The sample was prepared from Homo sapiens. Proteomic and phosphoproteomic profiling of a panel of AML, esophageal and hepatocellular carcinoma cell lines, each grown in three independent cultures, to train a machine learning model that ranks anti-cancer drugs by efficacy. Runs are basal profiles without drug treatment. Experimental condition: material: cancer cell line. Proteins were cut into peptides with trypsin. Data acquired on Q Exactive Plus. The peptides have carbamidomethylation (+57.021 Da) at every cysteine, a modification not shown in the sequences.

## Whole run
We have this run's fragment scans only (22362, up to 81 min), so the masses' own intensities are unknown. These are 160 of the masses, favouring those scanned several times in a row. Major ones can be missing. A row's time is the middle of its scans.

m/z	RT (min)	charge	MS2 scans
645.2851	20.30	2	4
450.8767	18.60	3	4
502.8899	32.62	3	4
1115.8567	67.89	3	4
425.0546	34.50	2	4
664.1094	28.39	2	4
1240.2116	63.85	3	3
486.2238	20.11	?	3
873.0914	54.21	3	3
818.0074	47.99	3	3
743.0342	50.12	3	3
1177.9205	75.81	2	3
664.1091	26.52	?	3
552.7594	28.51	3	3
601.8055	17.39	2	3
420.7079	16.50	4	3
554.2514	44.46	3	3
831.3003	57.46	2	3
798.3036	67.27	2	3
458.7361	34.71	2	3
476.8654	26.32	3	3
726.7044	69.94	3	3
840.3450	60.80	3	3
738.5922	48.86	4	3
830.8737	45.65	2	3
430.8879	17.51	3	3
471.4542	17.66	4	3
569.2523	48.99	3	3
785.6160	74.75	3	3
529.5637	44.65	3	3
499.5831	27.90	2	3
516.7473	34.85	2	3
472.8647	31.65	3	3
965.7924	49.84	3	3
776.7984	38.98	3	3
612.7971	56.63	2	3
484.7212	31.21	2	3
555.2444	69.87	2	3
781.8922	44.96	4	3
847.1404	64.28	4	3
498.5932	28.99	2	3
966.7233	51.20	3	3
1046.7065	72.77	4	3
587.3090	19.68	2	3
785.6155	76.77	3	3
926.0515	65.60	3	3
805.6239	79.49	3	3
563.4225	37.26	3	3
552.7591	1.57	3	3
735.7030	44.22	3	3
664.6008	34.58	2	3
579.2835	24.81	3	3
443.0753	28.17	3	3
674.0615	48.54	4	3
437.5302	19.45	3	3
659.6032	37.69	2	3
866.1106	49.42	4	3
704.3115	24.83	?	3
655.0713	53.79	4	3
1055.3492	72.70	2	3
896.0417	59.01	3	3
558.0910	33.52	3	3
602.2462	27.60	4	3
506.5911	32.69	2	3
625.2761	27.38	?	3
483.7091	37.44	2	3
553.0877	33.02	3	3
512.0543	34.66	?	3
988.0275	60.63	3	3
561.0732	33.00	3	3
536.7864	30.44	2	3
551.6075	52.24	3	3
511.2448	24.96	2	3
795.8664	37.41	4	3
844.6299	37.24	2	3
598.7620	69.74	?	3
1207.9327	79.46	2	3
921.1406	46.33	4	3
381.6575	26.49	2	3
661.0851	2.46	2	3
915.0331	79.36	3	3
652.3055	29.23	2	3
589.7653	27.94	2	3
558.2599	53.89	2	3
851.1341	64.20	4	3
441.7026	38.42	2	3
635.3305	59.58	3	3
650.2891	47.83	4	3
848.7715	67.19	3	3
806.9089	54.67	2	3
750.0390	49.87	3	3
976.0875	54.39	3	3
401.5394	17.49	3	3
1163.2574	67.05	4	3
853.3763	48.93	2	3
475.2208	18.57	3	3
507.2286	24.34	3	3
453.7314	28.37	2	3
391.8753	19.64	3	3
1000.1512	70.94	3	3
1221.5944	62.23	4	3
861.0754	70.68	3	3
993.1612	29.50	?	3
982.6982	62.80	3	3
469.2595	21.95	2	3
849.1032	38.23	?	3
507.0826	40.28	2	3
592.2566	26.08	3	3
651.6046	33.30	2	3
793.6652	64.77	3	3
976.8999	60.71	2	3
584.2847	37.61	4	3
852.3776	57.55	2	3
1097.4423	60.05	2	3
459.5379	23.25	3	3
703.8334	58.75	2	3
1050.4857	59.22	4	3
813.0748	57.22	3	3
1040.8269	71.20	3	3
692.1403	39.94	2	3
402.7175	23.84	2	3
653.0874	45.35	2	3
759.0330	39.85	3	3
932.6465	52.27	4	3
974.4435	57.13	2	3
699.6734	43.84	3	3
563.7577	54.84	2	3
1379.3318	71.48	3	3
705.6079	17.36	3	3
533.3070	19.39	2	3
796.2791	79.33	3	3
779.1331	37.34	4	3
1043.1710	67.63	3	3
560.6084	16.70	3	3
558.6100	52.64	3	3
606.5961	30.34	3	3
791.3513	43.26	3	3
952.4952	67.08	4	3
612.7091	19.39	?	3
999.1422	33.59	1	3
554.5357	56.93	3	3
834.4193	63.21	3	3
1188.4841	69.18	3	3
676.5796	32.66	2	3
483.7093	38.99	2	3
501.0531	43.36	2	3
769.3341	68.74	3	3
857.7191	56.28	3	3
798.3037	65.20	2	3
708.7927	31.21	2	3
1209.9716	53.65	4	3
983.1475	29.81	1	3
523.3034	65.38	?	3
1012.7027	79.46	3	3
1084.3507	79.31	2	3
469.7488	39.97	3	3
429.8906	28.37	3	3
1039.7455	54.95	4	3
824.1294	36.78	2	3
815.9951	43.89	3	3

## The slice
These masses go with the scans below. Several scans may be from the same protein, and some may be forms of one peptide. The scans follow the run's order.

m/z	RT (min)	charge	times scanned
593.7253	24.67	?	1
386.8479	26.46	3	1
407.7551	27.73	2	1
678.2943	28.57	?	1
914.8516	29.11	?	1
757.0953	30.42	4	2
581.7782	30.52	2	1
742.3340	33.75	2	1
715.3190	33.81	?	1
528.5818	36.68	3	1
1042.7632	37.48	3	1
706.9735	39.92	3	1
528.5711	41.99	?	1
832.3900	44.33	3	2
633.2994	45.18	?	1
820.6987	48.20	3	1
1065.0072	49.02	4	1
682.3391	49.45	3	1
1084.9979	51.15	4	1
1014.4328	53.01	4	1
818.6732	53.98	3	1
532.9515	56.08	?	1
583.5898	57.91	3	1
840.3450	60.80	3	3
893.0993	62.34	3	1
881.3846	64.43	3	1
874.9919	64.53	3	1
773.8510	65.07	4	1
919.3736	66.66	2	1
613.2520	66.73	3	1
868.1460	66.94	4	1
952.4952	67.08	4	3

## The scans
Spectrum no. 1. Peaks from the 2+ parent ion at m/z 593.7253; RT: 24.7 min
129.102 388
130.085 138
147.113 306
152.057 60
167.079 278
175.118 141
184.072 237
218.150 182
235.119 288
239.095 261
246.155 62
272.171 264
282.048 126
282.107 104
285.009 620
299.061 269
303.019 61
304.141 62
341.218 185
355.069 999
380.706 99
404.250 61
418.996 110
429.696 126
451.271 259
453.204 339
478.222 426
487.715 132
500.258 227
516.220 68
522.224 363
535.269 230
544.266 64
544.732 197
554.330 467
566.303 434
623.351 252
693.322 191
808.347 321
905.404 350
Candidate peptides:
- NS(ph)PDECSVAK (confidence 99%)
From: Transcriptional regulator ERG (ERG, P11308)
Assigned peaks:
129.102 388 y1-H2O
130.085 138 y1-NH3
147.113 306 y1
152.057 60 n/a
167.079 278 n/a
175.118 141 n/a
184.072 237 b2-H3PO4
218.150 182 y2
235.119 288 n/a
239.095 261 n/a
246.155 62 n/a
272.171 264 n/a
282.048 126 b2
282.107 104 n/a
285.009 620 n/a
299.061 269 n/a
303.019 61 n/a
304.141 62 n/a
341.218 185 n/a
355.069 999 n/a
380.706 99 n/a
404.250 61 y4
418.996 110 n/a
429.696 126 n/a
451.271 259 n/a
453.204 339 y8²⁺
478.222 426 n/a
487.715 132 y9-H3PO4²⁺
500.258 227 n/a
516.220 68 n/a
522.224 363 n/a
535.269 230 n/a
544.266 64 n/a
544.732 197 p-H3PO4²⁺
554.330 467 n/a
566.303 434 n/a
623.351 252 n/a
693.322 191 y6
808.347 321 y7
905.404 350 y8

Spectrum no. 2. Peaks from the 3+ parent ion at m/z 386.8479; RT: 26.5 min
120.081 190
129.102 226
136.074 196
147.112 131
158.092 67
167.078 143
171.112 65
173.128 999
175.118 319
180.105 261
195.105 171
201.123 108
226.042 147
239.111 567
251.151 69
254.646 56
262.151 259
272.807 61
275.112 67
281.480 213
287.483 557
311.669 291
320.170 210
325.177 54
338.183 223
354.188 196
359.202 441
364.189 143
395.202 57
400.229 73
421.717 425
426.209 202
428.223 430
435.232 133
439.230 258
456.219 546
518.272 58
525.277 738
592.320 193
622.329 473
Candidate peptides:
- SLHTPPS(ph)PSR (confidence 99%)
From: CCR4-NOT transcription complex subunit 2 (CNOT2, Q9NZN8)
Assigned peaks:
120.081 190 n/a
129.102 226 n/a
136.074 196 n/a
147.112 131 n/a
158.092 67 y1-NH3
167.078 143 n/a
171.112 65 n/a
173.128 999 a2
175.118 319 y1
180.105 261 y3²⁺
195.105 171 n/a
201.123 108 b2
226.042 147 n/a
239.111 567 int(HT)
251.151 69 int(LH)
254.646 56 n/a
262.151 259 y2
272.807 61 n/a
275.112 67 n/a
281.480 213 n/a
287.483 557 n/a
311.669 291 y6-H3PO4²⁺
320.170 210 b3-H2O
325.177 54 n/a
338.183 223 b3
354.188 196 p-H3PO4³⁺
359.202 441 y3
364.189 143 n/a
395.202 57 n/a
400.229 73 n/a
421.717 425 n/a
426.209 202 n/a
428.223 430 y4-H3PO4
435.232 133 n/a
439.230 258 b4
456.219 546 n/a
518.272 58 b5-H2O
525.277 738 y5-H3PO4
592.320 193 n/a
622.329 473 y6-H3PO4

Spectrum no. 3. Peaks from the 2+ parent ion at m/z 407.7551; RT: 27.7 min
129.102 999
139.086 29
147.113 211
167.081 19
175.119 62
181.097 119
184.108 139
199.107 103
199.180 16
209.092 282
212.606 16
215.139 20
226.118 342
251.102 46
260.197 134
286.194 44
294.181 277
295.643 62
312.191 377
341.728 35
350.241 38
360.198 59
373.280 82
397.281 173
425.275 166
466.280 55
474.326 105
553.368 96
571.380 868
Candidate peptides: unknown

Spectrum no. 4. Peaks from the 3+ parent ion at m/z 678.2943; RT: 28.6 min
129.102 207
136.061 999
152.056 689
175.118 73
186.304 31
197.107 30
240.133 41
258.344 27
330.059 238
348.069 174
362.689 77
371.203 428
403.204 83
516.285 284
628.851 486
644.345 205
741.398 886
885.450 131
Candidate peptides:
- DDKEEEEDGTGSPQLNNR (confidence 90%)
From: Beta-arrestin-1 (ARRB1, P49407)
Assigned peaks:
129.102 207 n/a
136.061 999 n/a
152.056 689 n/a
175.118 73 y1
186.304 31 n/a
197.107 30 n/a
240.133 41 n/a
258.344 27 n/a
330.059 238 n/a
348.069 174 n/a
362.689 77 y6-NH3²⁺
371.203 428 y6²⁺
403.204 83 y3
516.285 284 y4
628.851 486 n/a
644.345 205 y5
741.398 886 y6
885.450 131 y8

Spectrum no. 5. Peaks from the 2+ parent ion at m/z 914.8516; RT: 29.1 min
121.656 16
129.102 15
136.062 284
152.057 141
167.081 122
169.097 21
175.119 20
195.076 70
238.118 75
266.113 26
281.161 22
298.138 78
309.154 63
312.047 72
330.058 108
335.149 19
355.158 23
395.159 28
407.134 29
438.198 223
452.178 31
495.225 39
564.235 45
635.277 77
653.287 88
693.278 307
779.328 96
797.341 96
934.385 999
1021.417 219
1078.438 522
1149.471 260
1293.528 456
Candidate peptides:
- AS(ph)PAEGSAGSPGSPTCCR (confidence 99%)
From: Killer cell lectin-like receptor subfamily G member 2 (KLRG2, A4D1S0)
Assigned peaks:
121.656 16 n/a
129.102 15 n/a
136.062 284 n/a
152.057 141 n/a
167.081 122 n/a
169.097 21 int(PA)
175.119 20 y1
195.076 70 n/a
238.118 75 b3-H3PO4
266.113 26 n/a
281.161 22 n/a
298.138 78 int(PAE)
309.154 63 b4-H3PO4
312.047 72 n/a
330.058 108 n/a
335.149 19 y2
355.158 23 int(PAEG)
395.159 28 n/a
407.134 29 b4
438.198 223 b5-H3PO4
452.178 31 n/a
495.225 39 n/a
564.235 45 n/a
635.277 77 n/a
653.287 88 b8-H3PO4
693.278 307 y5
779.328 96 n/a
797.341 96 b10-H3PO4
934.385 999 y8
1021.417 219 y9
1078.438 522 y10
1149.471 260 y11
1293.528 456 y13

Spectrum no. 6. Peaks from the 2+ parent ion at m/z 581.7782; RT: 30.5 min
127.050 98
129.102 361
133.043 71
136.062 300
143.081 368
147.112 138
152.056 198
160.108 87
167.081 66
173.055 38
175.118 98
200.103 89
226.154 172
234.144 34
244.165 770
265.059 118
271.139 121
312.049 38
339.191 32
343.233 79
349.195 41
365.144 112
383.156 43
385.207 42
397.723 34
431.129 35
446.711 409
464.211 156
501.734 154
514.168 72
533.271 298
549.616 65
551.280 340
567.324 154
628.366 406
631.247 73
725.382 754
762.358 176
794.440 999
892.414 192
Candidate peptides:
- AAQPS(ph)PSTVPK (confidence 99%)
From: Transcriptional regulator ERG (ERG, P11308)
Assigned peaks:
127.050 98 n/a
129.102 361 y1-H2O
133.043 71 n/a
136.062 300 n/a
143.081 368 b2
147.112 138 y1
152.056 198 n/a
160.108 87 n/a
167.081 66 n/a
173.055 38 n/a
175.118 98 n/a
200.103 89 int(AQ)
226.154 172 y2-H2O
234.144 34 n/a
244.165 770 y2
265.059 118 int(PS(ph))
271.139 121 b3
312.049 38 n/a
339.191 32 n/a
343.233 79 y3
349.195 41 y7-H3PO4²⁺
365.144 112 n/a
383.156 43 n/a
385.207 42 int(PSTV)
397.723 34 y8-H3PO4²⁺
431.129 35 n/a
446.711 409 y8²⁺
464.211 156 n/a
501.734 154 y9-H2O²⁺
514.168 72 n/a
533.271 298 n/a
549.616 65 n/a
551.280 340 n/a
567.324 154 n/a
628.366 406 y6
631.247 73 n/a
725.382 754 n/a
762.358 176 n/a
794.440 999 y8-H3PO4
892.414 192 y8

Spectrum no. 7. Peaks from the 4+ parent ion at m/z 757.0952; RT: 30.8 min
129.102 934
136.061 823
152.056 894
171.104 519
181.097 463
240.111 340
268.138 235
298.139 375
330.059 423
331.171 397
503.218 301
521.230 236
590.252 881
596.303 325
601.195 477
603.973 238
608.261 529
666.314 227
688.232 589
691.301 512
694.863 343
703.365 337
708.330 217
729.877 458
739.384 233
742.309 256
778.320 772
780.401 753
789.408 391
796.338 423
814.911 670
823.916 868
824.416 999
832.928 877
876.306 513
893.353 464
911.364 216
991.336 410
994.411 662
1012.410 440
Candidate peptides:
- QEKPAEKPAETPVATSPTATDSTSGDSS(ph)R (confidence 60%)
- QEKPAEKPAETPVATSPTATDSTSGDS(ph)SR (confidence 30%)
The peaks do not settle the modification site.
From: UV excision repair protein RAD23 homolog B (RAD23B, P54727)
Assigned peaks under the best match:
129.102 934 n/a
136.061 823 n/a
152.056 894 n/a
171.104 519 n/a
181.097 463 n/a
240.111 340 n/a
268.138 235 n/a
298.139 375 int(PAE)
330.059 423 n/a
331.171 397 y3-H3PO4
503.218 301 y5-H3PO4
521.230 236 n/a
590.252 881 y6-H3PO4
596.303 325 b11-H2O²⁺
601.195 477 y5
603.973 238 n/a
608.261 529 n/a
666.314 227 b6-NH3
688.232 589 y6
691.301 512 y7-H3PO4
694.863 343 b13-NH3²⁺
703.365 337 b13²⁺
708.330 217 n/a
729.877 458 b14-H2O²⁺
739.384 233 n/a
742.309 256 n/a
778.320 772 y8-H3PO4
780.401 753 b15-H2O²⁺
789.408 391 b15²⁺
796.338 423 n/a
814.911 670 n/a
823.916 868 b16-H2O²⁺
824.416 999 b16-NH3²⁺
832.928 877 b16²⁺
876.306 513 y8
893.353 464 y9-H3PO4
911.364 216 n/a
991.336 410 y9
994.411 662 y10-H3PO4
1012.410 440 n/a

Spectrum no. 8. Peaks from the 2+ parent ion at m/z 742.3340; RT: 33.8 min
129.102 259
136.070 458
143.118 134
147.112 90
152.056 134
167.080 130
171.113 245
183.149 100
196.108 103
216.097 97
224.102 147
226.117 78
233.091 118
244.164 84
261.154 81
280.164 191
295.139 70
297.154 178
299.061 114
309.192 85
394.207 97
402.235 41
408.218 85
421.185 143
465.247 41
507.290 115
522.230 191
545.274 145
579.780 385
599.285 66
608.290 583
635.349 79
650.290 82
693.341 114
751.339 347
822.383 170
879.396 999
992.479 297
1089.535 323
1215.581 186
Candidate peptides:
- VAGS(ph)PLGATQTCNK (confidence 99%)
From: Protein BANP (BANP, Q8N9N5)
Assigned peaks:
129.102 259 y1-H2O
136.070 458 n/a
143.118 134 a2
147.112 90 y1
152.056 134 n/a
167.080 130 n/a
171.113 245 b2
183.149 100 n/a
196.108 103 n/a
216.097 97 n/a
224.102 147 n/a
226.117 78 n/a
233.091 118 n/a
244.164 84 n/a
261.154 81 y2
280.164 191 n/a
295.139 70 n/a
297.154 178 b4-H3PO4
299.061 114 n/a
309.192 85 n/a
394.207 97 b5-H3PO4
402.235 41 n/a
408.218 85 n/a
421.185 143 y3
465.247 41 n/a
507.290 115 b6-H3PO4
522.230 191 y4
545.274 145 y10²⁺
579.780 385 y11-H3PO4²⁺
599.285 66 n/a
608.290 583 y12-H3PO4²⁺
635.349 79 b8-H3PO4
650.290 82 y5
693.341 114 p-H3PO4²⁺
751.339 347 y6
822.383 170 y7
879.396 999 y8
992.479 297 y9
1089.535 323 y10
1215.581 186 y12-H3PO4

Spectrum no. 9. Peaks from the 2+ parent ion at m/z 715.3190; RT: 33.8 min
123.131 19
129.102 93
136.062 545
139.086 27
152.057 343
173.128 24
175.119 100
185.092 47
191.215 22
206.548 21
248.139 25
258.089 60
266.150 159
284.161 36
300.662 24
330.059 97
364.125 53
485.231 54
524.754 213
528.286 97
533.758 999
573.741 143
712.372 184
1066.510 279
Candidate peptides:
- S(ph)PVPPCPSPQQR (confidence 90%)
From: TANK-binding kinase 1-binding protein 1 (TBKBP1, A7MCY6)
Assigned peaks:
123.131 19 n/a
129.102 93 n/a
136.062 545 n/a
139.086 27 n/a
152.057 343 n/a
173.128 24 n/a
175.119 100 y1
185.092 47 int(PS)
191.215 22 n/a
206.548 21 n/a
248.139 25 n/a
258.089 60 int(PC)
266.150 159 b3-H3PO4
284.161 36 n/a
300.662 24 n/a
330.059 97 n/a
364.125 53 b3
485.231 54 y8²⁺
524.754 213 y9-H2O²⁺
528.286 97 y4
533.758 999 y9²⁺
573.741 143 n/a
712.372 184 y6
1066.510 279 y9

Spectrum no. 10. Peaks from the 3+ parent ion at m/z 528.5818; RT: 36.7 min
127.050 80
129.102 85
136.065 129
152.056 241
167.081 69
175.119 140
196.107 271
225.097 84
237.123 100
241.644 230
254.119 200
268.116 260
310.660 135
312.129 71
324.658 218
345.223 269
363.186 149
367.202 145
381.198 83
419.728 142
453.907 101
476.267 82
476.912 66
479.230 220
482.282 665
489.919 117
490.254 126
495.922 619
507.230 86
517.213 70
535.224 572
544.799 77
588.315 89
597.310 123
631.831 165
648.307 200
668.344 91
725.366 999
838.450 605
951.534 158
Candidate peptides:
- GS(ph)PSSHLLGADHGLR (confidence 99%)
From: Pre-mRNA-processing factor 40 homolog B (PRPF40B, Q6NWY9)
Assigned peaks:
127.050 80 b2-H3PO4
129.102 85 n/a
136.065 129 n/a
152.056 241 n/a
167.081 69 n/a
175.119 140 y1
196.107 271 n/a
225.097 84 int(SH)
237.123 100 n/a
241.644 230 y4²⁺
254.119 200 n/a
268.116 260 b6-H3PO4²⁺
310.660 135 n/a
312.129 71 int(SSH)
324.658 218 b7-H3PO4²⁺
345.223 269 y3
363.186 149 y7²⁺
367.202 145 n/a
381.198 83 b8-H3PO4²⁺
419.728 142 y8²⁺
453.907 101 y13³⁺
476.267 82 y9²⁺
476.912 66 n/a
479.230 220 n/a
482.282 665 y4
489.919 117 n/a
490.254 126 n/a
495.922 619 p-H3PO4³⁺
507.230 86 n/a
517.213 70 n/a
535.224 572 b6-H3PO4
544.799 77 y10²⁺
588.315 89 y11²⁺
597.310 123 y5
631.831 165 y12²⁺
648.307 200 b7-H3PO4
668.344 91 y6
725.366 999 y7
838.450 605 y8
951.534 158 y9

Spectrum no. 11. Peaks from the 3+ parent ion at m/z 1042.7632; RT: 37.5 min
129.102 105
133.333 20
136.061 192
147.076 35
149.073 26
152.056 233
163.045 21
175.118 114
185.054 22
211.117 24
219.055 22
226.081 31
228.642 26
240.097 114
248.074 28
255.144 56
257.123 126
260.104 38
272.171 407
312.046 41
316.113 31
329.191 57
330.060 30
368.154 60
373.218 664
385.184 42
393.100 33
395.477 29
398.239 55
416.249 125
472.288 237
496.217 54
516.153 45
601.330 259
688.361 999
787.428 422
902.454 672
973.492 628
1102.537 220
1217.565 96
Candidate peptides:
- KVTSPSSSSSSSSSDSES(ph)DDEADVSEVTPR (confidence 10%)
- KVTS(ph)PSSSSSSSSSDSESDDEADVSEVTPR (confidence 10%)
- KVTSPS(ph)SSSSSSSSDSESDDEADVSEVTPR (confidence 10%)
- KVTSPSSSSSSSSSDS(ph)ESDDEADVSEVTPR (confidence 10%)
The peaks do not settle the modification site.
From: Isoform 2 of NADH dehydrogenase [ubiquinone] flavoprotein 3, mitochondrial (NDUFV3, P56181-2), if the peptide is right
Assigned peaks under the best match:
129.102 105 n/a
133.333 20 n/a
136.061 192 n/a
147.076 35 n/a
149.073 26 n/a
152.056 233 n/a
163.045 21 n/a
175.118 114 y1
185.054 22 n/a
211.117 24 n/a
219.055 22 n/a
226.081 31 n/a
228.642 26 n/a
240.097 114 n/a
248.074 28 n/a
255.144 56 y2-NH3
257.123 126 n/a
260.104 38 n/a
272.171 407 y2
312.046 41 n/a
316.113 31 int(DEA)
329.191 57 n/a
330.060 30 n/a
368.154 60 n/a
373.218 664 y3
385.184 42 n/a
393.100 33 n/a
395.477 29 n/a
398.239 55 b4-H2O
416.249 125 b4
472.288 237 y4
496.217 54 n/a
516.153 45 n/a
601.330 259 y5
688.361 999 y6
787.428 422 y7
902.454 672 y8
973.492 628 y9
1102.537 220 y10
1217.565 96 y11

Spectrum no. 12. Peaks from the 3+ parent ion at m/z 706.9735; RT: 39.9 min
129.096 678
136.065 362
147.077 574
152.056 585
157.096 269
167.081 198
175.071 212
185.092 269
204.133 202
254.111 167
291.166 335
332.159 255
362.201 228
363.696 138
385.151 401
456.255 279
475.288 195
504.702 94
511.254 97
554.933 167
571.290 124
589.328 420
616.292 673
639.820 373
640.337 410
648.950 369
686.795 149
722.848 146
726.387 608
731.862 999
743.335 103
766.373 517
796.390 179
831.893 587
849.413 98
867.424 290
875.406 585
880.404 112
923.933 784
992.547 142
Candidate peptides: not identified

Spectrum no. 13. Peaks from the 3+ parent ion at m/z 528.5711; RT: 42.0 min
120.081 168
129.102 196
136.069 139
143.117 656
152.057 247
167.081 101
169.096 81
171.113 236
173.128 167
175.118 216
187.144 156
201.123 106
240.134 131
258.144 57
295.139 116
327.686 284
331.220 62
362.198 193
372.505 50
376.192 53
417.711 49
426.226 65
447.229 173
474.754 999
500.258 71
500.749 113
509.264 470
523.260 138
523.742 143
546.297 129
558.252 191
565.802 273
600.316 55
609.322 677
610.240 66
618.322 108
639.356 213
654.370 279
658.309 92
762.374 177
Candidate peptides:
- GLSLS(ph)PQS(ph)PPERR (confidence 99%)
From: Treslin (TICRR, Q7Z2Z1)
Assigned peaks:
120.081 168 n/a
129.102 196 n/a
136.069 139 n/a
143.117 656 a2
152.057 247 n/a
167.081 101 n/a
169.096 81 n/a
171.113 236 b2
173.128 167 int(LS-CO)
175.118 216 y1
187.144 156 n/a
201.123 106 int(LS)
240.134 131 b3-H2O
258.144 57 b3
295.139 116 n/a
327.686 284 y5²⁺
331.220 62 y2
362.198 193 y6-H3PO4²⁺
372.505 50 n/a
376.192 53 n/a
417.711 49 n/a
426.226 65 y7-H3PO4²⁺
447.229 173 n/a
474.754 999 y8-H3PO4²⁺
500.258 71 n/a
500.749 113 n/a
509.264 470 n/a
523.260 138 n/a
523.742 143 y8²⁺
546.297 129 n/a
558.252 191 y9-H3PO4²⁺
565.802 273 n/a
600.316 55 n/a
609.322 677 n/a
610.240 66 n/a
618.322 108 n/a
639.356 213 n/a
654.370 279 y5
658.309 92 y11-H3PO4²⁺
762.374 177 n/a

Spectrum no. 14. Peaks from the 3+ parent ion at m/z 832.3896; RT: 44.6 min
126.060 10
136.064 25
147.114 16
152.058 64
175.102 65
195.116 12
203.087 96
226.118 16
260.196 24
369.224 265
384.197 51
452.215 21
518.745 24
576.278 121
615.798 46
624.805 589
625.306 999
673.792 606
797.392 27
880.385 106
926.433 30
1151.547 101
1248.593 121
Candidate peptides: no confident match

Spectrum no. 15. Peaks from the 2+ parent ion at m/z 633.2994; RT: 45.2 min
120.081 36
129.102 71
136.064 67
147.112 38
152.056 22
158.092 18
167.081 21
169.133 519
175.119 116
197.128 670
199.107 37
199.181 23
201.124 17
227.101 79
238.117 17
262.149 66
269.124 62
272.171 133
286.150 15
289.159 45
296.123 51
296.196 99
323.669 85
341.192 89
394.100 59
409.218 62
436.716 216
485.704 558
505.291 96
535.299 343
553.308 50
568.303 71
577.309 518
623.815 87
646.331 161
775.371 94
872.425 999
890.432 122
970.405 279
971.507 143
Candidate peptides:
- VPVPES(ph)PAFSR (confidence 99%)
From: Killer cell lectin-like receptor subfamily G member 2 (KLRG2, A4D1S0)
Assigned peaks:
120.081 36 imm(F)
129.102 71 n/a
136.064 67 n/a
147.112 38 n/a
152.056 22 n/a
158.092 18 y1-NH3
167.081 21 n/a
169.133 519 a2
175.119 116 y1
197.128 670 b2
199.107 37 int(PE-CO)
199.181 23 n/a
201.124 17 n/a
227.101 79 int(PE)
238.117 17 n/a
262.149 66 y2
269.124 62 n/a
272.171 133 n/a
286.150 15 n/a
289.159 45 y5²⁺
296.123 51 n/a
296.196 99 b3
323.669 85 y6-H3PO4²⁺
341.192 89 n/a
394.100 59 int(PES(ph))
409.218 62 y3
436.716 216 y8-H3PO4²⁺
485.704 558 y8²⁺
505.291 96 n/a
535.299 343 n/a
553.308 50 n/a
568.303 71 n/a
577.309 518 y5
623.815 87 n/a
646.331 161 y6-H3PO4
775.371 94 y7-H3PO4
872.425 999 y8-H3PO4
890.432 122 n/a
970.405 279 y8
971.507 143 n/a

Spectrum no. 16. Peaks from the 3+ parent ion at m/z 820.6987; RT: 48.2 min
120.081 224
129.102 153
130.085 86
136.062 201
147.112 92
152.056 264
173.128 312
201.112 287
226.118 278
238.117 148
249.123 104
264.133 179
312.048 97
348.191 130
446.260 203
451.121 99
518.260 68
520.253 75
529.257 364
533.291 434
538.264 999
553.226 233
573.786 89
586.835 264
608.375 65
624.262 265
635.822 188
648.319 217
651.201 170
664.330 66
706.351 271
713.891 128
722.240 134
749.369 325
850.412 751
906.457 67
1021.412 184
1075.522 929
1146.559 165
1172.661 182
Candidate peptides:
- SLFTSQPS(ph)GEAEAPQTTDSPTTK (confidence 85%)
From: Inactive tyrosine-protein kinase PEAK1 (PEAK1, Q9H792)
Assigned peaks:
120.081 224 imm(F)
129.102 153 y1-H2O
130.085 86 y1-NH3
136.062 201 n/a
147.112 92 y1
152.056 264 n/a
173.128 312 a2
201.112 287 n/a
226.118 278 int(QP)
238.117 148 n/a
249.123 104 int(FT)
264.133 179 n/a
312.048 97 n/a
348.191 130 b3
446.260 203 y4
451.121 99 int(PS(ph)GE)
518.260 68 b5-H2O
520.253 75 n/a
529.257 364 y10-H2O²⁺
533.291 434 y5
538.264 999 y10²⁺
553.226 233 n/a
573.786 89 y11²⁺
586.835 264 n/a
608.375 65 n/a
624.262 265 n/a
635.822 188 n/a
648.319 217 y6
651.201 170 int(PS(ph)GEAE)
664.330 66 b6
706.351 271 n/a
713.891 128 n/a
722.240 134 n/a
749.369 325 y7
850.412 751 y8
906.457 67 n/a
1021.412 184 n/a
1075.522 929 y10
1146.559 165 y11
1172.661 182 n/a

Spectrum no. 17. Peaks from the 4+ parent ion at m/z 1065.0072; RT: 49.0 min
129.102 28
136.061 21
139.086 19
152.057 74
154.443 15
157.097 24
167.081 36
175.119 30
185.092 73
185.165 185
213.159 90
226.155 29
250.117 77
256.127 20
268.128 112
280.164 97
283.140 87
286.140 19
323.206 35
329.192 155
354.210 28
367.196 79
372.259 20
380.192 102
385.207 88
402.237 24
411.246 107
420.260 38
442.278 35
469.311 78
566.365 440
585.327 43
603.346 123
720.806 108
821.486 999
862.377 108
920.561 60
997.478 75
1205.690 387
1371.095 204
Candidate peptides:
- VLPSISLS(ph)PGPQPPKS(ph)PGPHSEEEDEAEPSTVPGTPPPKK (confidence 20%)
- VLPS(ph)ISLSPGPQPPKS(ph)PGPHSEEEDEAEPSTVPGTPPPKK (confidence 5%)
- VLPSIS(ph)LSPGPQPPKS(ph)PGPHSEEEDEAEPSTVPGTPPPKK (confidence 5%)
- VLPS(ph)ISLS(ph)PGPQPPKSPGPHSEEEDEAEPSTVPGTPPPKK (confidence 5%)
The peaks do not settle the modification site.
From: Cell cycle checkpoint control protein RAD9A (RAD9A, Q99638), if the peptide is right
Assigned peaks under the best match:
129.102 28 y1-H2O
136.061 21 n/a
139.086 19 n/a
152.057 74 n/a
154.443 15 n/a
157.097 24 int(PS-CO)
167.081 36 int(PS-H2O)
175.119 30 n/a
185.092 73 int(PS)
185.165 185 a2
213.159 90 b2
226.155 29 int(PK)
250.117 77 n/a
256.127 20 int(PGT)
268.128 112 int(PST-H2O)
280.164 97 n/a
283.140 87 int(GPQ)
286.140 19 int(PST)
323.206 35 int(PPK)
329.192 155 n/a
354.210 28 y7-NH3²⁺
367.196 79 n/a
372.259 20 y3
380.192 102 int(PGPQ)
385.207 88 int(PSIS)
402.237 24 y8-H2O²⁺
411.246 107 y8²⁺
420.260 38 int(PPPK)
442.278 35 n/a
469.311 78 y4
566.365 440 y5
585.327 43 n/a
603.346 123 y12²⁺
720.806 108 n/a
821.486 999 y8
862.377 108 n/a
920.561 60 y9
997.478 75 n/a
1205.690 387 y12
1371.095 204 n/a

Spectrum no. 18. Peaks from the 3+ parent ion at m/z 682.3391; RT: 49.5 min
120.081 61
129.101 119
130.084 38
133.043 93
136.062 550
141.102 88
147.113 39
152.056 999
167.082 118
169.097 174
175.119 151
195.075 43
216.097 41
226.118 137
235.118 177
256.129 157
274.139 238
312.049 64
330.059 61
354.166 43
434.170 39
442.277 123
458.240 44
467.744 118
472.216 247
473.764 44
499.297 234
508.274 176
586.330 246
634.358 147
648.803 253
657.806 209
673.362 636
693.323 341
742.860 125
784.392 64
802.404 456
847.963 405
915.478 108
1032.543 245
Candidate peptides:
- SS(ph)PPLRTPDVLESSGPAVR (confidence 50%)
- SSPPLRT(ph)PDVLESSGPAVR (confidence 20%)
- S(ph)SPPLRTPDVLESSGPAVR (confidence 15%)
The peaks do not settle the modification site.
From: Ribosomal protein S6 kinase alpha-4 (RPS6KA4, O75676)
Assigned peaks under the best match:
120.081 61 n/a
129.101 119 n/a
130.084 38 n/a
133.043 93 n/a
136.062 550 n/a
141.102 88 n/a
147.113 39 n/a
152.056 999 n/a
167.082 118 n/a
169.097 174 n/a
175.119 151 y1
195.075 43 n/a
216.097 41 n/a
226.118 137 int(GPA)
235.118 177 n/a
256.129 157 n/a
274.139 238 n/a
312.049 64 n/a
330.059 61 n/a
354.166 43 n/a
434.170 39 n/a
442.277 123 y4
458.240 44 n/a
467.744 118 n/a
472.216 247 n/a
473.764 44 n/a
499.297 234 y5
508.274 176 n/a
586.330 246 y6
634.358 147 n/a
648.803 253 n/a
657.806 209 n/a
673.362 636 y7
693.323 341 n/a
742.860 125 n/a
784.392 64 y8-H2O
802.404 456 y8
847.963 405 n/a
915.478 108 n/a
1032.543 245 b10-H3PO4

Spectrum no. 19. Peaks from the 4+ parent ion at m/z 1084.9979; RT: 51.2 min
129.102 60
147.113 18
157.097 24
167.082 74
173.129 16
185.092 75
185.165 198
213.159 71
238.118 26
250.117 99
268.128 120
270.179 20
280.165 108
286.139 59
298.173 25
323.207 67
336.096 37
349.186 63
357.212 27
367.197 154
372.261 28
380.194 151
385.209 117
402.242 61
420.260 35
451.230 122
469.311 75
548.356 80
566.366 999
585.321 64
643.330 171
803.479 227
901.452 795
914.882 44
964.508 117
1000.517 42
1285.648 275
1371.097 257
Candidate peptides:
- VLPSISLS(ph)PGPQPPKS(ph)PGPHSEEEDEAEPSTVPGT(ph)PPPKK (confidence 20%)
- VLPS(ph)ISLS(ph)PGPQPPKSPGPHSEEEDEAEPSTVPGT(ph)PPPKK (confidence 5%)
- VLPS(ph)ISLSPGPQPPKS(ph)PGPHSEEEDEAEPSTVPGT(ph)PPPKK (confidence 5%)
- VLPSIS(ph)LS(ph)PGPQPPKSPGPHSEEEDEAEPSTVPGT(ph)PPPKK (confidence 5%)
The peaks do not settle the modification site.
From: Cell cycle checkpoint control protein RAD9A (RAD9A, Q99638), if the peptide is right
Assigned peaks under the best match:
129.102 60 y1-H2O
147.113 18 y1
157.097 24 int(PS-CO)
167.082 74 int(PS-H2O)
173.129 16 n/a
185.092 75 int(PS)
185.165 198 a2
213.159 71 b2
238.118 26 n/a
250.117 99 n/a
268.128 120 int(PST-H2O)
270.179 20 n/a
280.165 108 int(LPS-H2O)
286.139 59 int(PST)
298.173 25 int(LPS)
323.207 67 int(PPK)
336.096 37 int(PGT(ph))
349.186 63 n/a
357.212 27 n/a
367.197 154 n/a
372.261 28 y3
380.194 151 int(PGPQ)
385.209 117 int(PSIS)
402.242 61 y8-H3PO4²⁺
420.260 35 int(PPPK)
451.230 122 y8²⁺
469.311 75 y4
548.356 80 n/a
566.366 999 y5
585.321 64 n/a
643.330 171 y12²⁺
803.479 227 y8-H3PO4
901.452 795 y8
914.882 44 n/a
964.508 117 n/a
1000.517 42 y9
1285.648 275 y12
1371.097 257 n/a

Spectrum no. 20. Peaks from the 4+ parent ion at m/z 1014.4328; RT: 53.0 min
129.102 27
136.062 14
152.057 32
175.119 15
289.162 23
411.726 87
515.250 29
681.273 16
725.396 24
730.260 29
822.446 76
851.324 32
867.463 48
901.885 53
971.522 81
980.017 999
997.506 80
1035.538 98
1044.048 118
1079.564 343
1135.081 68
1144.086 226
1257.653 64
Candidate peptides:
- S(ph)KKS(ph)AS(ph)SES(ph)EAENLEAQPQSTVRPEEIPPIPENR (confidence 15%)
- S(ph)KKS(ph)ASS(ph)ES(ph)EAENLEAQPQSTVRPEEIPPIPENR (confidence 15%)
- S(ph)KKSAS(ph)S(ph)ES(ph)EAENLEAQPQSTVRPEEIPPIPENR (confidence 15%)
- SKKS(ph)AS(ph)S(ph)ES(ph)EAENLEAQPQSTVRPEEIPPIPENR (confidence 15%)
The peaks do not settle the modification site.
From: Peptidyl-prolyl cis-trans isomerase G (PPIG, Q13427), if the peptide is right
Assigned peaks under the best match:
129.102 27 n/a
136.062 14 n/a
152.057 32 n/a
175.119 15 y1
289.162 23 y2
411.726 87 y7²⁺
515.250 29 n/a
681.273 16 n/a
725.396 24 y6
730.260 29 n/a
822.446 76 y7
851.324 32 n/a
867.463 48 y15²⁺
901.885 53 n/a
971.522 81 n/a
980.017 999 y17²⁺
997.506 80 n/a
1035.538 98 y18-NH3²⁺
1044.048 118 y18²⁺
1079.564 343 y19²⁺
1135.081 68 y20-H2O²⁺
1144.086 226 y20²⁺
1257.653 64 y22²⁺

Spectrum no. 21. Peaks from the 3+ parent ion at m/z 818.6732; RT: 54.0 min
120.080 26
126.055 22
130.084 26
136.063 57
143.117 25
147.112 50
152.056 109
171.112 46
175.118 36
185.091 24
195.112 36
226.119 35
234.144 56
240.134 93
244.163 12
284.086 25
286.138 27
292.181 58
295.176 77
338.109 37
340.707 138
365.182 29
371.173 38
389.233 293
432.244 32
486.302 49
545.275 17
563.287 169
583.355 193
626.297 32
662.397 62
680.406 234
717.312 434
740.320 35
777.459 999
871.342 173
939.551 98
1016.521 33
Candidate peptides:
- IGS(ph)MS(ph)SVTSNKET(ph)DPPPPLTR (confidence 15%)
- IGS(ph)MSS(ph)VTSNKET(ph)DPPPPLTR (confidence 15%)
- IGS(ph)MS(ph)S(ph)VTSNKETDPPPPLTR (confidence 10%)
- IGS(ph)MSS(ph)VTS(ph)NKETDPPPPLTR (confidence 10%)
The peaks do not settle the modification site.
From: Protein ITPRID2 (ITPRID2, P28290), if the peptide is right
Assigned peaks under the best match:
120.080 26 n/a
126.055 22 n/a
130.084 26 n/a
136.063 57 n/a
143.117 25 a2
147.112 50 n/a
152.056 109 n/a
171.112 46 b2
175.118 36 y1
185.091 24 n/a
195.112 36 int(PP)
226.119 35 n/a
234.144 56 n/a
240.134 93 b3-H3PO4
244.163 12 n/a
284.086 25 n/a
286.138 27 n/a
292.181 58 y5²⁺
295.176 77 n/a
338.109 37 b3
340.707 138 y6²⁺
365.182 29 n/a
371.173 38 b4-H3PO4
389.233 293 y7²⁺
432.244 32 n/a
486.302 49 y4
545.275 17 n/a
563.287 169 n/a
583.355 193 y5
626.297 32 n/a
662.397 62 y6-H2O
680.406 234 y6
717.312 434 n/a
740.320 35 n/a
777.459 999 y7
871.342 173 n/a
939.551 98 n/a
1016.521 33 n/a

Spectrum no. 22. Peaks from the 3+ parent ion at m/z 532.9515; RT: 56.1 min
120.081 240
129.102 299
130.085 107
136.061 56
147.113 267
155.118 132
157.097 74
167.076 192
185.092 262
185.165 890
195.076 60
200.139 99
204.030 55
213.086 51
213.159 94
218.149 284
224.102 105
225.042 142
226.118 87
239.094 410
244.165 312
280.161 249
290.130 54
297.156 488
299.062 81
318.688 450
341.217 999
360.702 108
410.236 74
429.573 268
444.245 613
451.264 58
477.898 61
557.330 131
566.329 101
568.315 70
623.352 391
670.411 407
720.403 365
Candidate peptides:
- VLPSISLS(ph)PGPQPPK (confidence 60%)
- VLPSIS(ph)LSPGPQPPK (confidence 25%)
- VLPS(ph)ISLSPGPQPPK (confidence 10%)
The peaks do not settle the modification site.
From: Cell cycle checkpoint control protein RAD9A (RAD9A, Q99638)
Assigned peaks under the best match:
120.081 240 n/a
129.102 299 y1-H2O
130.085 107 y1-NH3
136.061 56 n/a
147.113 267 y1
155.118 132 n/a
157.097 74 n/a
167.076 192 n/a
185.092 262 n/a
185.165 890 a2
195.076 60 n/a
200.139 99 n/a
204.030 55 n/a
213.086 51 n/a
213.159 94 b2
218.149 284 n/a
224.102 105 n/a
225.042 142 n/a
226.118 87 n/a
239.094 410 n/a
244.165 312 y2
280.161 249 n/a
290.130 54 n/a
297.156 488 n/a
299.062 81 n/a
318.688 450 n/a
341.217 999 y3
360.702 108 y7²⁺
410.236 74 n/a
429.573 268 n/a
444.245 613 n/a
451.264 58 y4-H2O
477.898 61 n/a
557.330 131 n/a
566.329 101 y5
568.315 70 n/a
623.352 391 y6
670.411 407 n/a
720.403 365 y7

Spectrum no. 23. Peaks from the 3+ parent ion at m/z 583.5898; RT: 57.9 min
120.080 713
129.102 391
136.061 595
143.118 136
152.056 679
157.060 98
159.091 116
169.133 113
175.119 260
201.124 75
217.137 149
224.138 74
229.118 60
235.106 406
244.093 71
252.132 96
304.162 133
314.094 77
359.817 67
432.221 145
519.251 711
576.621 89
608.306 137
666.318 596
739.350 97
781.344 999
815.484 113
Candidate peptides:
- IMSS(ph)IGEGIDFSQER (confidence 45%)
- IMS(ph)SIGEGIDFSQER (confidence 45%)
The peaks do not settle the modification site.
From: Ankyrin repeat and SAM domain-containing protein 1A (ANKS1A, Q92625)
Assigned peaks under the best match:
120.080 713 imm(F)
129.102 391 n/a
136.061 595 n/a
143.118 136 n/a
152.056 679 n/a
157.060 98 n/a
159.091 116 n/a
169.133 113 n/a
175.119 260 y1
201.124 75 int(ID-CO)
217.137 149 a2
224.138 74 n/a
229.118 60 int(ID)
235.106 406 int(FS)
244.093 71 int(GEG)
252.132 96 n/a
304.162 133 y2
314.094 77 n/a
359.817 67 n/a
432.221 145 y3
519.251 711 y4
576.621 89 n/a
608.306 137 n/a
666.318 596 y5
739.350 97 n/a
781.344 999 y6
815.484 113 n/a

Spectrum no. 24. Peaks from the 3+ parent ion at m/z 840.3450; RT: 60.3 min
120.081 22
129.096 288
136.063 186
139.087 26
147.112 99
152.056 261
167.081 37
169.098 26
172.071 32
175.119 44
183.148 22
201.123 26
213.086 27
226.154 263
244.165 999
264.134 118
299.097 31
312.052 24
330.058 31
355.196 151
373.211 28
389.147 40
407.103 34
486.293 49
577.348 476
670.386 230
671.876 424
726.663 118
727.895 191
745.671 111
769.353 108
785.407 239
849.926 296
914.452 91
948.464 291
Candidate peptides: unknown

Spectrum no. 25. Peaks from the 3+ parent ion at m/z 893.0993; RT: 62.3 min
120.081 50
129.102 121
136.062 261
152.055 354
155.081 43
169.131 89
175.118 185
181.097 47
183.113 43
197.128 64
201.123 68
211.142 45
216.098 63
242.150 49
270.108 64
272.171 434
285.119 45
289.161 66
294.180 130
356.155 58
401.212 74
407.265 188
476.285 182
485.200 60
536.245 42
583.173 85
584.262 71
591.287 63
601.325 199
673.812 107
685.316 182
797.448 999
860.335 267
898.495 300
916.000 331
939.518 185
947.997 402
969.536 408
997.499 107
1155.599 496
Candidate peptides:
- TNS(ph)AEVTPPVLSVM(ox)GEATPVSIEPR (confidence 85%)
- T(ph)NSAEVTPPVLSVM(ox)GEATPVSIEPR (confidence 5%)
- TNSAEVT(ph)PPVLSVM(ox)GEATPVSIEPR (confidence 5%)
The peaks do not settle the modification site.
From: Mitotic deacetylase-associated SANT domain protein (MIDEAS, Q6PJG2)
Assigned peaks under the best match:
120.081 50 n/a
129.102 121 n/a
136.062 261 n/a
152.055 354 n/a
155.081 43 n/a
169.131 89 int(PV-CO)
175.118 185 y1
181.097 47 n/a
183.113 43 int(VT-H2O)
197.128 64 int(PV)
201.123 68 int(VT)
211.142 45 n/a
216.098 63 b2
242.150 49 n/a
270.108 64 n/a
272.171 434 y2
285.119 45 b3-H3PO4
289.161 66 n/a
294.180 130 int(PPV)
356.155 58 b4-H3PO4
401.212 74 y3
407.265 188 int(PPVL)
476.285 182 n/a
485.200 60 b5-H3PO4
536.245 42 n/a
583.173 85 b5
584.262 71 b6-H3PO4
591.287 63 n/a
601.325 199 y5
673.812 107 n/a
685.316 182 b7-H3PO4
797.448 999 y7
860.335 267 n/a
898.495 300 y8
916.000 331 y18-CH4SO²⁺
939.518 185 n/a
947.997 402 y18²⁺
969.536 408 y9
997.499 107 n/a
1155.599 496 y11

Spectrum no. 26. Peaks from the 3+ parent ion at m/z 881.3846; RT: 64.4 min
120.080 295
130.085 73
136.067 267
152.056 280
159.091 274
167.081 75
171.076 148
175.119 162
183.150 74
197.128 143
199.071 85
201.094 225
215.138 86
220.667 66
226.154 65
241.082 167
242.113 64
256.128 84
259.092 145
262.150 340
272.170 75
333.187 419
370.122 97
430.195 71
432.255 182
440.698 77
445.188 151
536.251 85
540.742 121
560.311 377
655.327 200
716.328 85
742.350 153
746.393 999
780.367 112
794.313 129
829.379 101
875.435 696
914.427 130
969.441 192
Candidate peptides:
- (ac)-MDRPLSSS(ph)AEAEEELEWQVASR (confidence 85%)
- (ac)-MDRPLSS(ph)SAEAEEELEWQVASR (confidence 10%)
The peaks do not settle the modification site.
From: Protein ITPRID2 (ITPRID2, P28290)
Assigned peaks under the best match:
120.080 295 n/a
130.085 73 n/a
136.067 267 n/a
152.056 280 n/a
159.091 274 imm(W)
167.081 75 n/a
171.076 148 n/a
175.119 162 y1
183.150 74 n/a
197.128 143 n/a
199.071 85 n/a
201.094 225 n/a
215.138 86 n/a
220.667 66 n/a
226.154 65 n/a
241.082 167 int(EE-H2O)
242.113 64 n/a
256.128 84 n/a
259.092 145 int(EE)
262.150 340 y2
272.170 75 n/a
333.187 419 y3
370.122 97 n/a
430.195 71 n/a
432.255 182 y4
440.698 77 n/a
445.188 151 b3
536.251 85 n/a
540.742 121 n/a
560.311 377 y5
655.327 200 b5
716.328 85 n/a
742.350 153 b6
746.393 999 y6
780.367 112 n/a
794.313 129 n/a
829.379 101 b7
875.435 696 y7
914.427 130 n/a
969.441 192 b9-H3PO4

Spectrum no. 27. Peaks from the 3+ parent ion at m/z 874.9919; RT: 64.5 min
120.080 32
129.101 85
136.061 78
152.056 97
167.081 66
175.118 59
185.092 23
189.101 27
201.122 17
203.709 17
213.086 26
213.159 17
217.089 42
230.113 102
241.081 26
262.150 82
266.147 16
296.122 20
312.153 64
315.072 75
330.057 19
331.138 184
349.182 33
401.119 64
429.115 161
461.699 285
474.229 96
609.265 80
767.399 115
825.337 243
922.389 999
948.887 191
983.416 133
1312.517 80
Candidate peptides:
- S(ph)FNMPS(ph)LDKMDGSMPSEMESSR (confidence 75%)
- S(ph)FNMPSLDKMDGS(ph)MPSEMESSR (confidence 15%)
The peaks do not settle the modification site.
From: Melanoma inhibitory activity protein 2 (MIA2, Q96PC5) (or a close relative)
Assigned peaks under the best match:
120.080 32 imm(F)
129.101 85 n/a
136.061 78 n/a
152.056 97 n/a
167.081 66 int(PS-H2O)
175.118 59 y1
185.092 23 int(PS)
189.101 27 n/a
201.122 17 n/a
203.709 17 n/a
213.086 26 n/a
213.159 17 n/a
217.089 42 n/a
230.113 102 n/a
241.081 26 n/a
262.150 82 y2
266.147 16 n/a
296.122 20 n/a
312.153 64 n/a
315.072 75 b2
330.057 19 n/a
331.138 184 b3-H3PO4
349.182 33 y3
401.119 64 a3
429.115 161 b3
461.699 285 y8²⁺
474.229 96 n/a
609.265 80 y5
767.399 115 n/a
825.337 243 y7
922.389 999 y8
948.887 191 n/a
983.416 133 y18-H3PO4²⁺
1312.517 80 y12

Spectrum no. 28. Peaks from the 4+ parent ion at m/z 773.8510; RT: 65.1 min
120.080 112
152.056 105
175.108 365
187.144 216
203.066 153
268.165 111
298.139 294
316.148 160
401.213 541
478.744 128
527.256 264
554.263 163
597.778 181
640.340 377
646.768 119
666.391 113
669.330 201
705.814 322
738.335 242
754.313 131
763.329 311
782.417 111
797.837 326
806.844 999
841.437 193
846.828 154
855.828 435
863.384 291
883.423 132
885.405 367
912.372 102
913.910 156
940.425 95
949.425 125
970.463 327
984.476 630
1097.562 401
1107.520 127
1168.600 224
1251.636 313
Candidate peptides:
- DSLLDGHFVLATLSDTDSHSQDLGS(ph)PER (confidence 99%)
From: Cell cycle checkpoint control protein RAD9A (RAD9A, Q99638)
Assigned peaks:
120.080 112 imm(F)
152.056 105 n/a
175.108 365 n/a
187.144 216 n/a
203.066 153 b2
268.165 111 n/a
298.139 294 b3-H2O
316.148 160 b3
401.213 541 y3
478.744 128 n/a
527.256 264 y5-H3PO4
554.263 163 y10-H3PO4²⁺
597.778 181 y11-H3PO4²⁺
640.340 377 y6-H3PO4
646.768 119 y11²⁺
666.391 113 n/a
669.330 201 n/a
705.814 322 y13-H3PO4²⁺
738.335 242 b7
754.313 131 n/a
763.329 311 y14-H3PO4²⁺
782.417 111 n/a
797.837 326 n/a
806.844 999 y15-H3PO4²⁺
841.437 193 n/a
846.828 154 y15-H2O²⁺
855.828 435 y15²⁺
863.384 291 y16-H3PO4²⁺
883.423 132 y8-H3PO4
885.405 367 b8
912.372 102 y16²⁺
913.910 156 y17-H3PO4²⁺
940.425 95 n/a
949.425 125 y18-H3PO4²⁺
970.463 327 y9-H3PO4
984.476 630 b9
1097.562 401 b10
1107.520 127 y10-H3PO4
1168.600 224 b11
1251.636 313 b12-H2O

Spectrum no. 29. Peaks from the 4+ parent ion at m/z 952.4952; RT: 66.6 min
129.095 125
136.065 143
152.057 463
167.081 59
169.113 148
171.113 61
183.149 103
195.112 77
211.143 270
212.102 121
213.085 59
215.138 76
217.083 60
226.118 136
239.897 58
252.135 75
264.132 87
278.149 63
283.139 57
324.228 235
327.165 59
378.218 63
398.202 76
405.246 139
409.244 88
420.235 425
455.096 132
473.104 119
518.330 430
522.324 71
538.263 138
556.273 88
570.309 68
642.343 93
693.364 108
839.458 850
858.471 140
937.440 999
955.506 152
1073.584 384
Candidate peptides:
- ASPATQPPPLLPPSATGPDATVGGPAPTPLLPPSATAS(ph)VK (confidence 35%)
- ASPATQPPPLLPPSATGPDATVGGPAPTPLLPPSAT(ph)ASVK (confidence 10%)
- ASPATQPPPLLPPSATGPDATVGGPAPTPLLPPS(ph)ATASVK (confidence 10%)
The peaks do not settle the modification site.
From: KH domain-containing, RNA-binding, signal transduction-associated protein 1 (KHDRBS1, Q07666), if the peptide is right
Assigned peaks under the best match:
129.095 125 n/a
136.065 143 n/a
152.057 463 n/a
167.081 59 n/a
169.113 148 n/a
171.113 61 n/a
183.149 103 int(PL-CO)
195.112 77 int(PP)
211.143 270 int(PL)
212.102 121 int(GGP)
213.085 59 int(PD)
215.138 76 n/a
217.083 60 n/a
226.118 136 int(QP)
239.897 58 n/a
252.135 75 n/a
264.132 87 n/a
278.149 63 n/a
283.139 57 int(GGPA)
324.228 235 int(PLL)
327.165 59 b4
378.218 63 n/a
398.202 76 int(PATQ)
405.246 139 int(PPPL)
409.244 88 int(PTPL)
420.235 425 y9-H3PO4²⁺
455.096 132 n/a
473.104 119 n/a
518.330 430 int(PPPLL)
522.324 71 n/a
538.263 138 b6-H2O
556.273 88 b6
570.309 68 n/a
642.343 93 n/a
693.364 108 n/a
839.458 850 y9-H3PO4
858.471 140 n/a
937.440 999 y9
955.506 152 n/a
1073.584 384 b11

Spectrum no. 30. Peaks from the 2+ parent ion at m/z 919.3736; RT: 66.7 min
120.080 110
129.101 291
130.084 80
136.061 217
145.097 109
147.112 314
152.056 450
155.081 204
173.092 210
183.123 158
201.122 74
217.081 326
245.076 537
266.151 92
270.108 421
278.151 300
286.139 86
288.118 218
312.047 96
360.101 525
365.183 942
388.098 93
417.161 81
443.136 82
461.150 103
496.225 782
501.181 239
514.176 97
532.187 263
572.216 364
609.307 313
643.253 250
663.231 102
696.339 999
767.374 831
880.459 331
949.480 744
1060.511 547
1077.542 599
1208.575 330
Candidate peptides:
- ATDEDMQS(ph)LASLMSMK (confidence 99%)
From: EH domain-binding protein 1 (EHBP1, Q8NDI1)
Assigned peaks:
120.080 110 n/a
129.101 291 y1-H2O
130.084 80 y1-NH3
136.061 217 n/a
145.097 109 a2
147.112 314 y1
152.056 450 n/a
155.081 204 b2-H2O
173.092 210 b2
183.123 158 n/a
201.122 74 int(SL)
217.081 326 int(TD)
245.076 537 int(DE)
266.151 92 n/a
270.108 421 b3-H2O
278.151 300 y2
286.139 86 n/a
288.118 218 b3
312.047 96 n/a
360.101 525 int(DED)
365.183 942 y3
388.098 93 n/a
417.161 81 b4
443.136 82 n/a
461.150 103 int(TDED)
496.225 782 y4
501.181 239 n/a
514.176 97 b5-H2O
532.187 263 b5
572.216 364 n/a
609.307 313 y5
643.253 250 n/a
663.231 102 b6
696.339 999 y6
767.374 831 y7
880.459 331 y8
949.480 744 y9-H3PO4
1060.511 547 n/a
1077.542 599 y10-H3PO4
1208.575 330 y11-H3PO4

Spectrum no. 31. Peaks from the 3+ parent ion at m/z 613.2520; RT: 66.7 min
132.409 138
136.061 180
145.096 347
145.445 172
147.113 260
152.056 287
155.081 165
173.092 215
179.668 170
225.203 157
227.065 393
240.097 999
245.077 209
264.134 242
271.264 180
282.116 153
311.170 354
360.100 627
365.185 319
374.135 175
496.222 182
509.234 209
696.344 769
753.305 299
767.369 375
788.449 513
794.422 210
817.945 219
The same neutral mass as scan 30, in a different charge state and at about the same time. The peaks in common include that scan's b2, y1, y3, y4, y6 and y7.
Candidate peptides:
- ATDEDMQS(ph)LASLMSMK (confidence 85%)
- AT(ph)DEDMQSLASLMSMK (confidence 5%)
The peaks do not settle the modification site.
From: EH domain-binding protein 1 (EHBP1, Q8NDI1)
Assigned peaks under the best match:
132.409 138 n/a
136.061 180 n/a
145.096 347 a2
145.445 172 n/a
147.113 260 y1
152.056 287 n/a
155.081 165 b2-H2O
173.092 215 b2
179.668 170 n/a
225.203 157 n/a
227.065 393 n/a
240.097 999 n/a
245.077 209 n/a
264.134 242 n/a
271.264 180 n/a
282.116 153 n/a
311.170 354 n/a
360.100 627 int(DED)
365.185 319 y3
374.135 175 n/a
496.222 182 y4
509.234 209 n/a
696.344 769 y6
753.305 299 n/a
767.369 375 y7
788.449 513 n/a
794.422 210 n/a
817.945 219 n/a

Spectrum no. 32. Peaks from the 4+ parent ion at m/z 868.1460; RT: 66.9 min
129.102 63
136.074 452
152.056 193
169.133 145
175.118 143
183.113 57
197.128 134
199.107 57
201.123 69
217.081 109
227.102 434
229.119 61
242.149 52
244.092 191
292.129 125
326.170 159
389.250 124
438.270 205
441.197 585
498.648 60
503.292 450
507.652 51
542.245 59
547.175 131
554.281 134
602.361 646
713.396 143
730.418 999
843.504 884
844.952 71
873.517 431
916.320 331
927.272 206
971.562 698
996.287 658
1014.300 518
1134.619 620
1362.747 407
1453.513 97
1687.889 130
Candidate peptides:
- KGS(ph)DDDGGDSPVQDIDTPEVDLYQLQVNTLR (confidence 85%)
From: Histone deacetylase complex subunit SAP30 (SAP30, O75446)
Assigned peaks:
129.102 63 n/a
136.074 452 imm(Y)
152.056 193 n/a
169.133 145 int(PV-CO)
175.118 143 y1
183.113 57 n/a
197.128 134 int(PV)
199.107 57 int(TP)
201.123 69 int(DI-CO)
217.081 109 int(DT)
227.102 434 int(PE)
229.119 61 int(DI)
242.149 52 int(QL)
244.092 191 int(QD)
292.129 125 int(YQ)
326.170 159 int(PEV)
389.250 124 y3
438.270 205 n/a
441.197 585 int(PEVD)
498.648 60 b10-H2O²⁺
503.292 450 y4
507.652 51 b10²⁺
542.245 59 n/a
547.175 131 b11-H2O²⁺
554.281 134 int(PEVDL)
602.361 646 y5
713.396 143 y6-NH3
730.418 999 y6
843.504 884 y7
844.952 71 n/a
873.517 431 n/a
916.320 331 b10-H3PO4
927.272 206 b9
971.562 698 y8
996.287 658 b10-H2O
1014.300 518 b10
1134.619 620 y9
1362.747 407 y11
1453.513 97 b14
1687.889 130 y14

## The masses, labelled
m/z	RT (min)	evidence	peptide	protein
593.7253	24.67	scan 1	NS(ph)PDECSVAK	ERG
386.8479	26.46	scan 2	SLHTPPS(ph)PSR	CNOT2
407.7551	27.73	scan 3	no label	-
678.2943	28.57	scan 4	DDKEEEEDGTGSPQLNNR	ARRB1
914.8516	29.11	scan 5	AS(ph)PAEGSAGSPGSPTCCR	KLRG2
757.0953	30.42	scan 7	QEKPAEKPAETPVATSPTATDSTSGDSS(ph)R (site uncertain)	RAD23B
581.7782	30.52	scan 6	AAQPS(ph)PSTVPK	ERG
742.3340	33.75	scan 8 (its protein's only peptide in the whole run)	VAGS(ph)PLGATQTCNK	BANP (rests on one peptide)
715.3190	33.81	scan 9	S(ph)PVPPCPSPQQR	TBKBP1
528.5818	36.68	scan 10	GS(ph)PSSHLLGADHGLR	PRPF40B
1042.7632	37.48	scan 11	KVTSPSSSSSSSSSDSES(ph)DDEADVSEVTPR (only a guess)	NDUFV3, if the peptide is right
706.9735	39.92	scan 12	no label	-
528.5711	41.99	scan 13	GLSLS(ph)PQS(ph)PPERR	TICRR
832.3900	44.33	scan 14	no label	-
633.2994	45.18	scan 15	VPVPES(ph)PAFSR	KLRG2
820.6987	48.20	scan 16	SLFTSQPS(ph)GEAEAPQTTDSPTTK	PEAK1
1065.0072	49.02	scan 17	VLPSISLS(ph)PGPQPPKS(ph)PGPHSEEEDEAEPSTVPGTPPPKK (only a guess)	RAD9A, if the peptide is right
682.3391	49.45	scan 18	SS(ph)PPLRTPDVLESSGPAVR (site uncertain)	RPS6KA4
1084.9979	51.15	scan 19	VLPSISLS(ph)PGPQPPKS(ph)PGPHSEEEDEAEPSTVPGT(ph)PPPKK (only a guess)	RAD9A, if the peptide is right
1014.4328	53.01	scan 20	S(ph)KKS(ph)AS(ph)SES(ph)EAENLEAQPQSTVRPEEIPPIPENR (only a guess)	PPIG, if the peptide is right
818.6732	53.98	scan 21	IGS(ph)MS(ph)SVTSNKET(ph)DPPPPLTR (only a guess)	ITPRID2, if the peptide is right
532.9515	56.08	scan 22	VLPSISLS(ph)PGPQPPK (site uncertain)	RAD9A
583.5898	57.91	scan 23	IMSS(ph)IGEGIDFSQER (site uncertain)	ANKS1A
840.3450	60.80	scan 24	no label	-
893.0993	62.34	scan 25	TNS(ph)AEVTPPVLSVM(ox)GEATPVSIEPR (site uncertain)	MIDEAS
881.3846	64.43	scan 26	(ac)-MDRPLSSS(ph)AEAEEELEWQVASR (site uncertain)	ITPRID2
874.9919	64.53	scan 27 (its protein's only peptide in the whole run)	S(ph)FNMPS(ph)LDKMDGSMPSEMESSR (site uncertain)	MIA2 (or a close relative) (rests on one peptide)
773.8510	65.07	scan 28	DSLLDGHFVLATLSDTDSHSQDLGS(ph)PER	RAD9A
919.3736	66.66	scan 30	ATDEDMQS(ph)LASLMSMK	EHBP1
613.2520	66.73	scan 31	ATDEDMQS(ph)LASLMSMK (site uncertain)	EHBP1
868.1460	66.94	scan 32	KGS(ph)DDDGGDSPVQDIDTPEVDLYQLQVNTLR	SAP30
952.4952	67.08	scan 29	ASPATQPPPLLPPSATGPDATVGGPAPTPLLPPSATAS(ph)VK (only a guess)	KHDRBS1, if the peptide is right

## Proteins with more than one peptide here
- Scans 1 and 6: 2 peptides of Transcriptional regulator ERG (ERG, P11308). These scans cover residues 80-89 and 272-282 of its 479 residues.
- Scans 5 and 15: 2 peptides of Killer cell lectin-like receptor subfamily G member 2 (KLRG2, A4D1S0). These scans cover residues 153-163 and 203-220 of its 409 residues.
- Scans 22 and 28: 2 peptides of Cell cycle checkpoint control protein RAD9A (RAD9A, Q99638). These scans cover residues 253-280 and 321-335 of its 391 residues. Scans 17 and 19 may belong here too.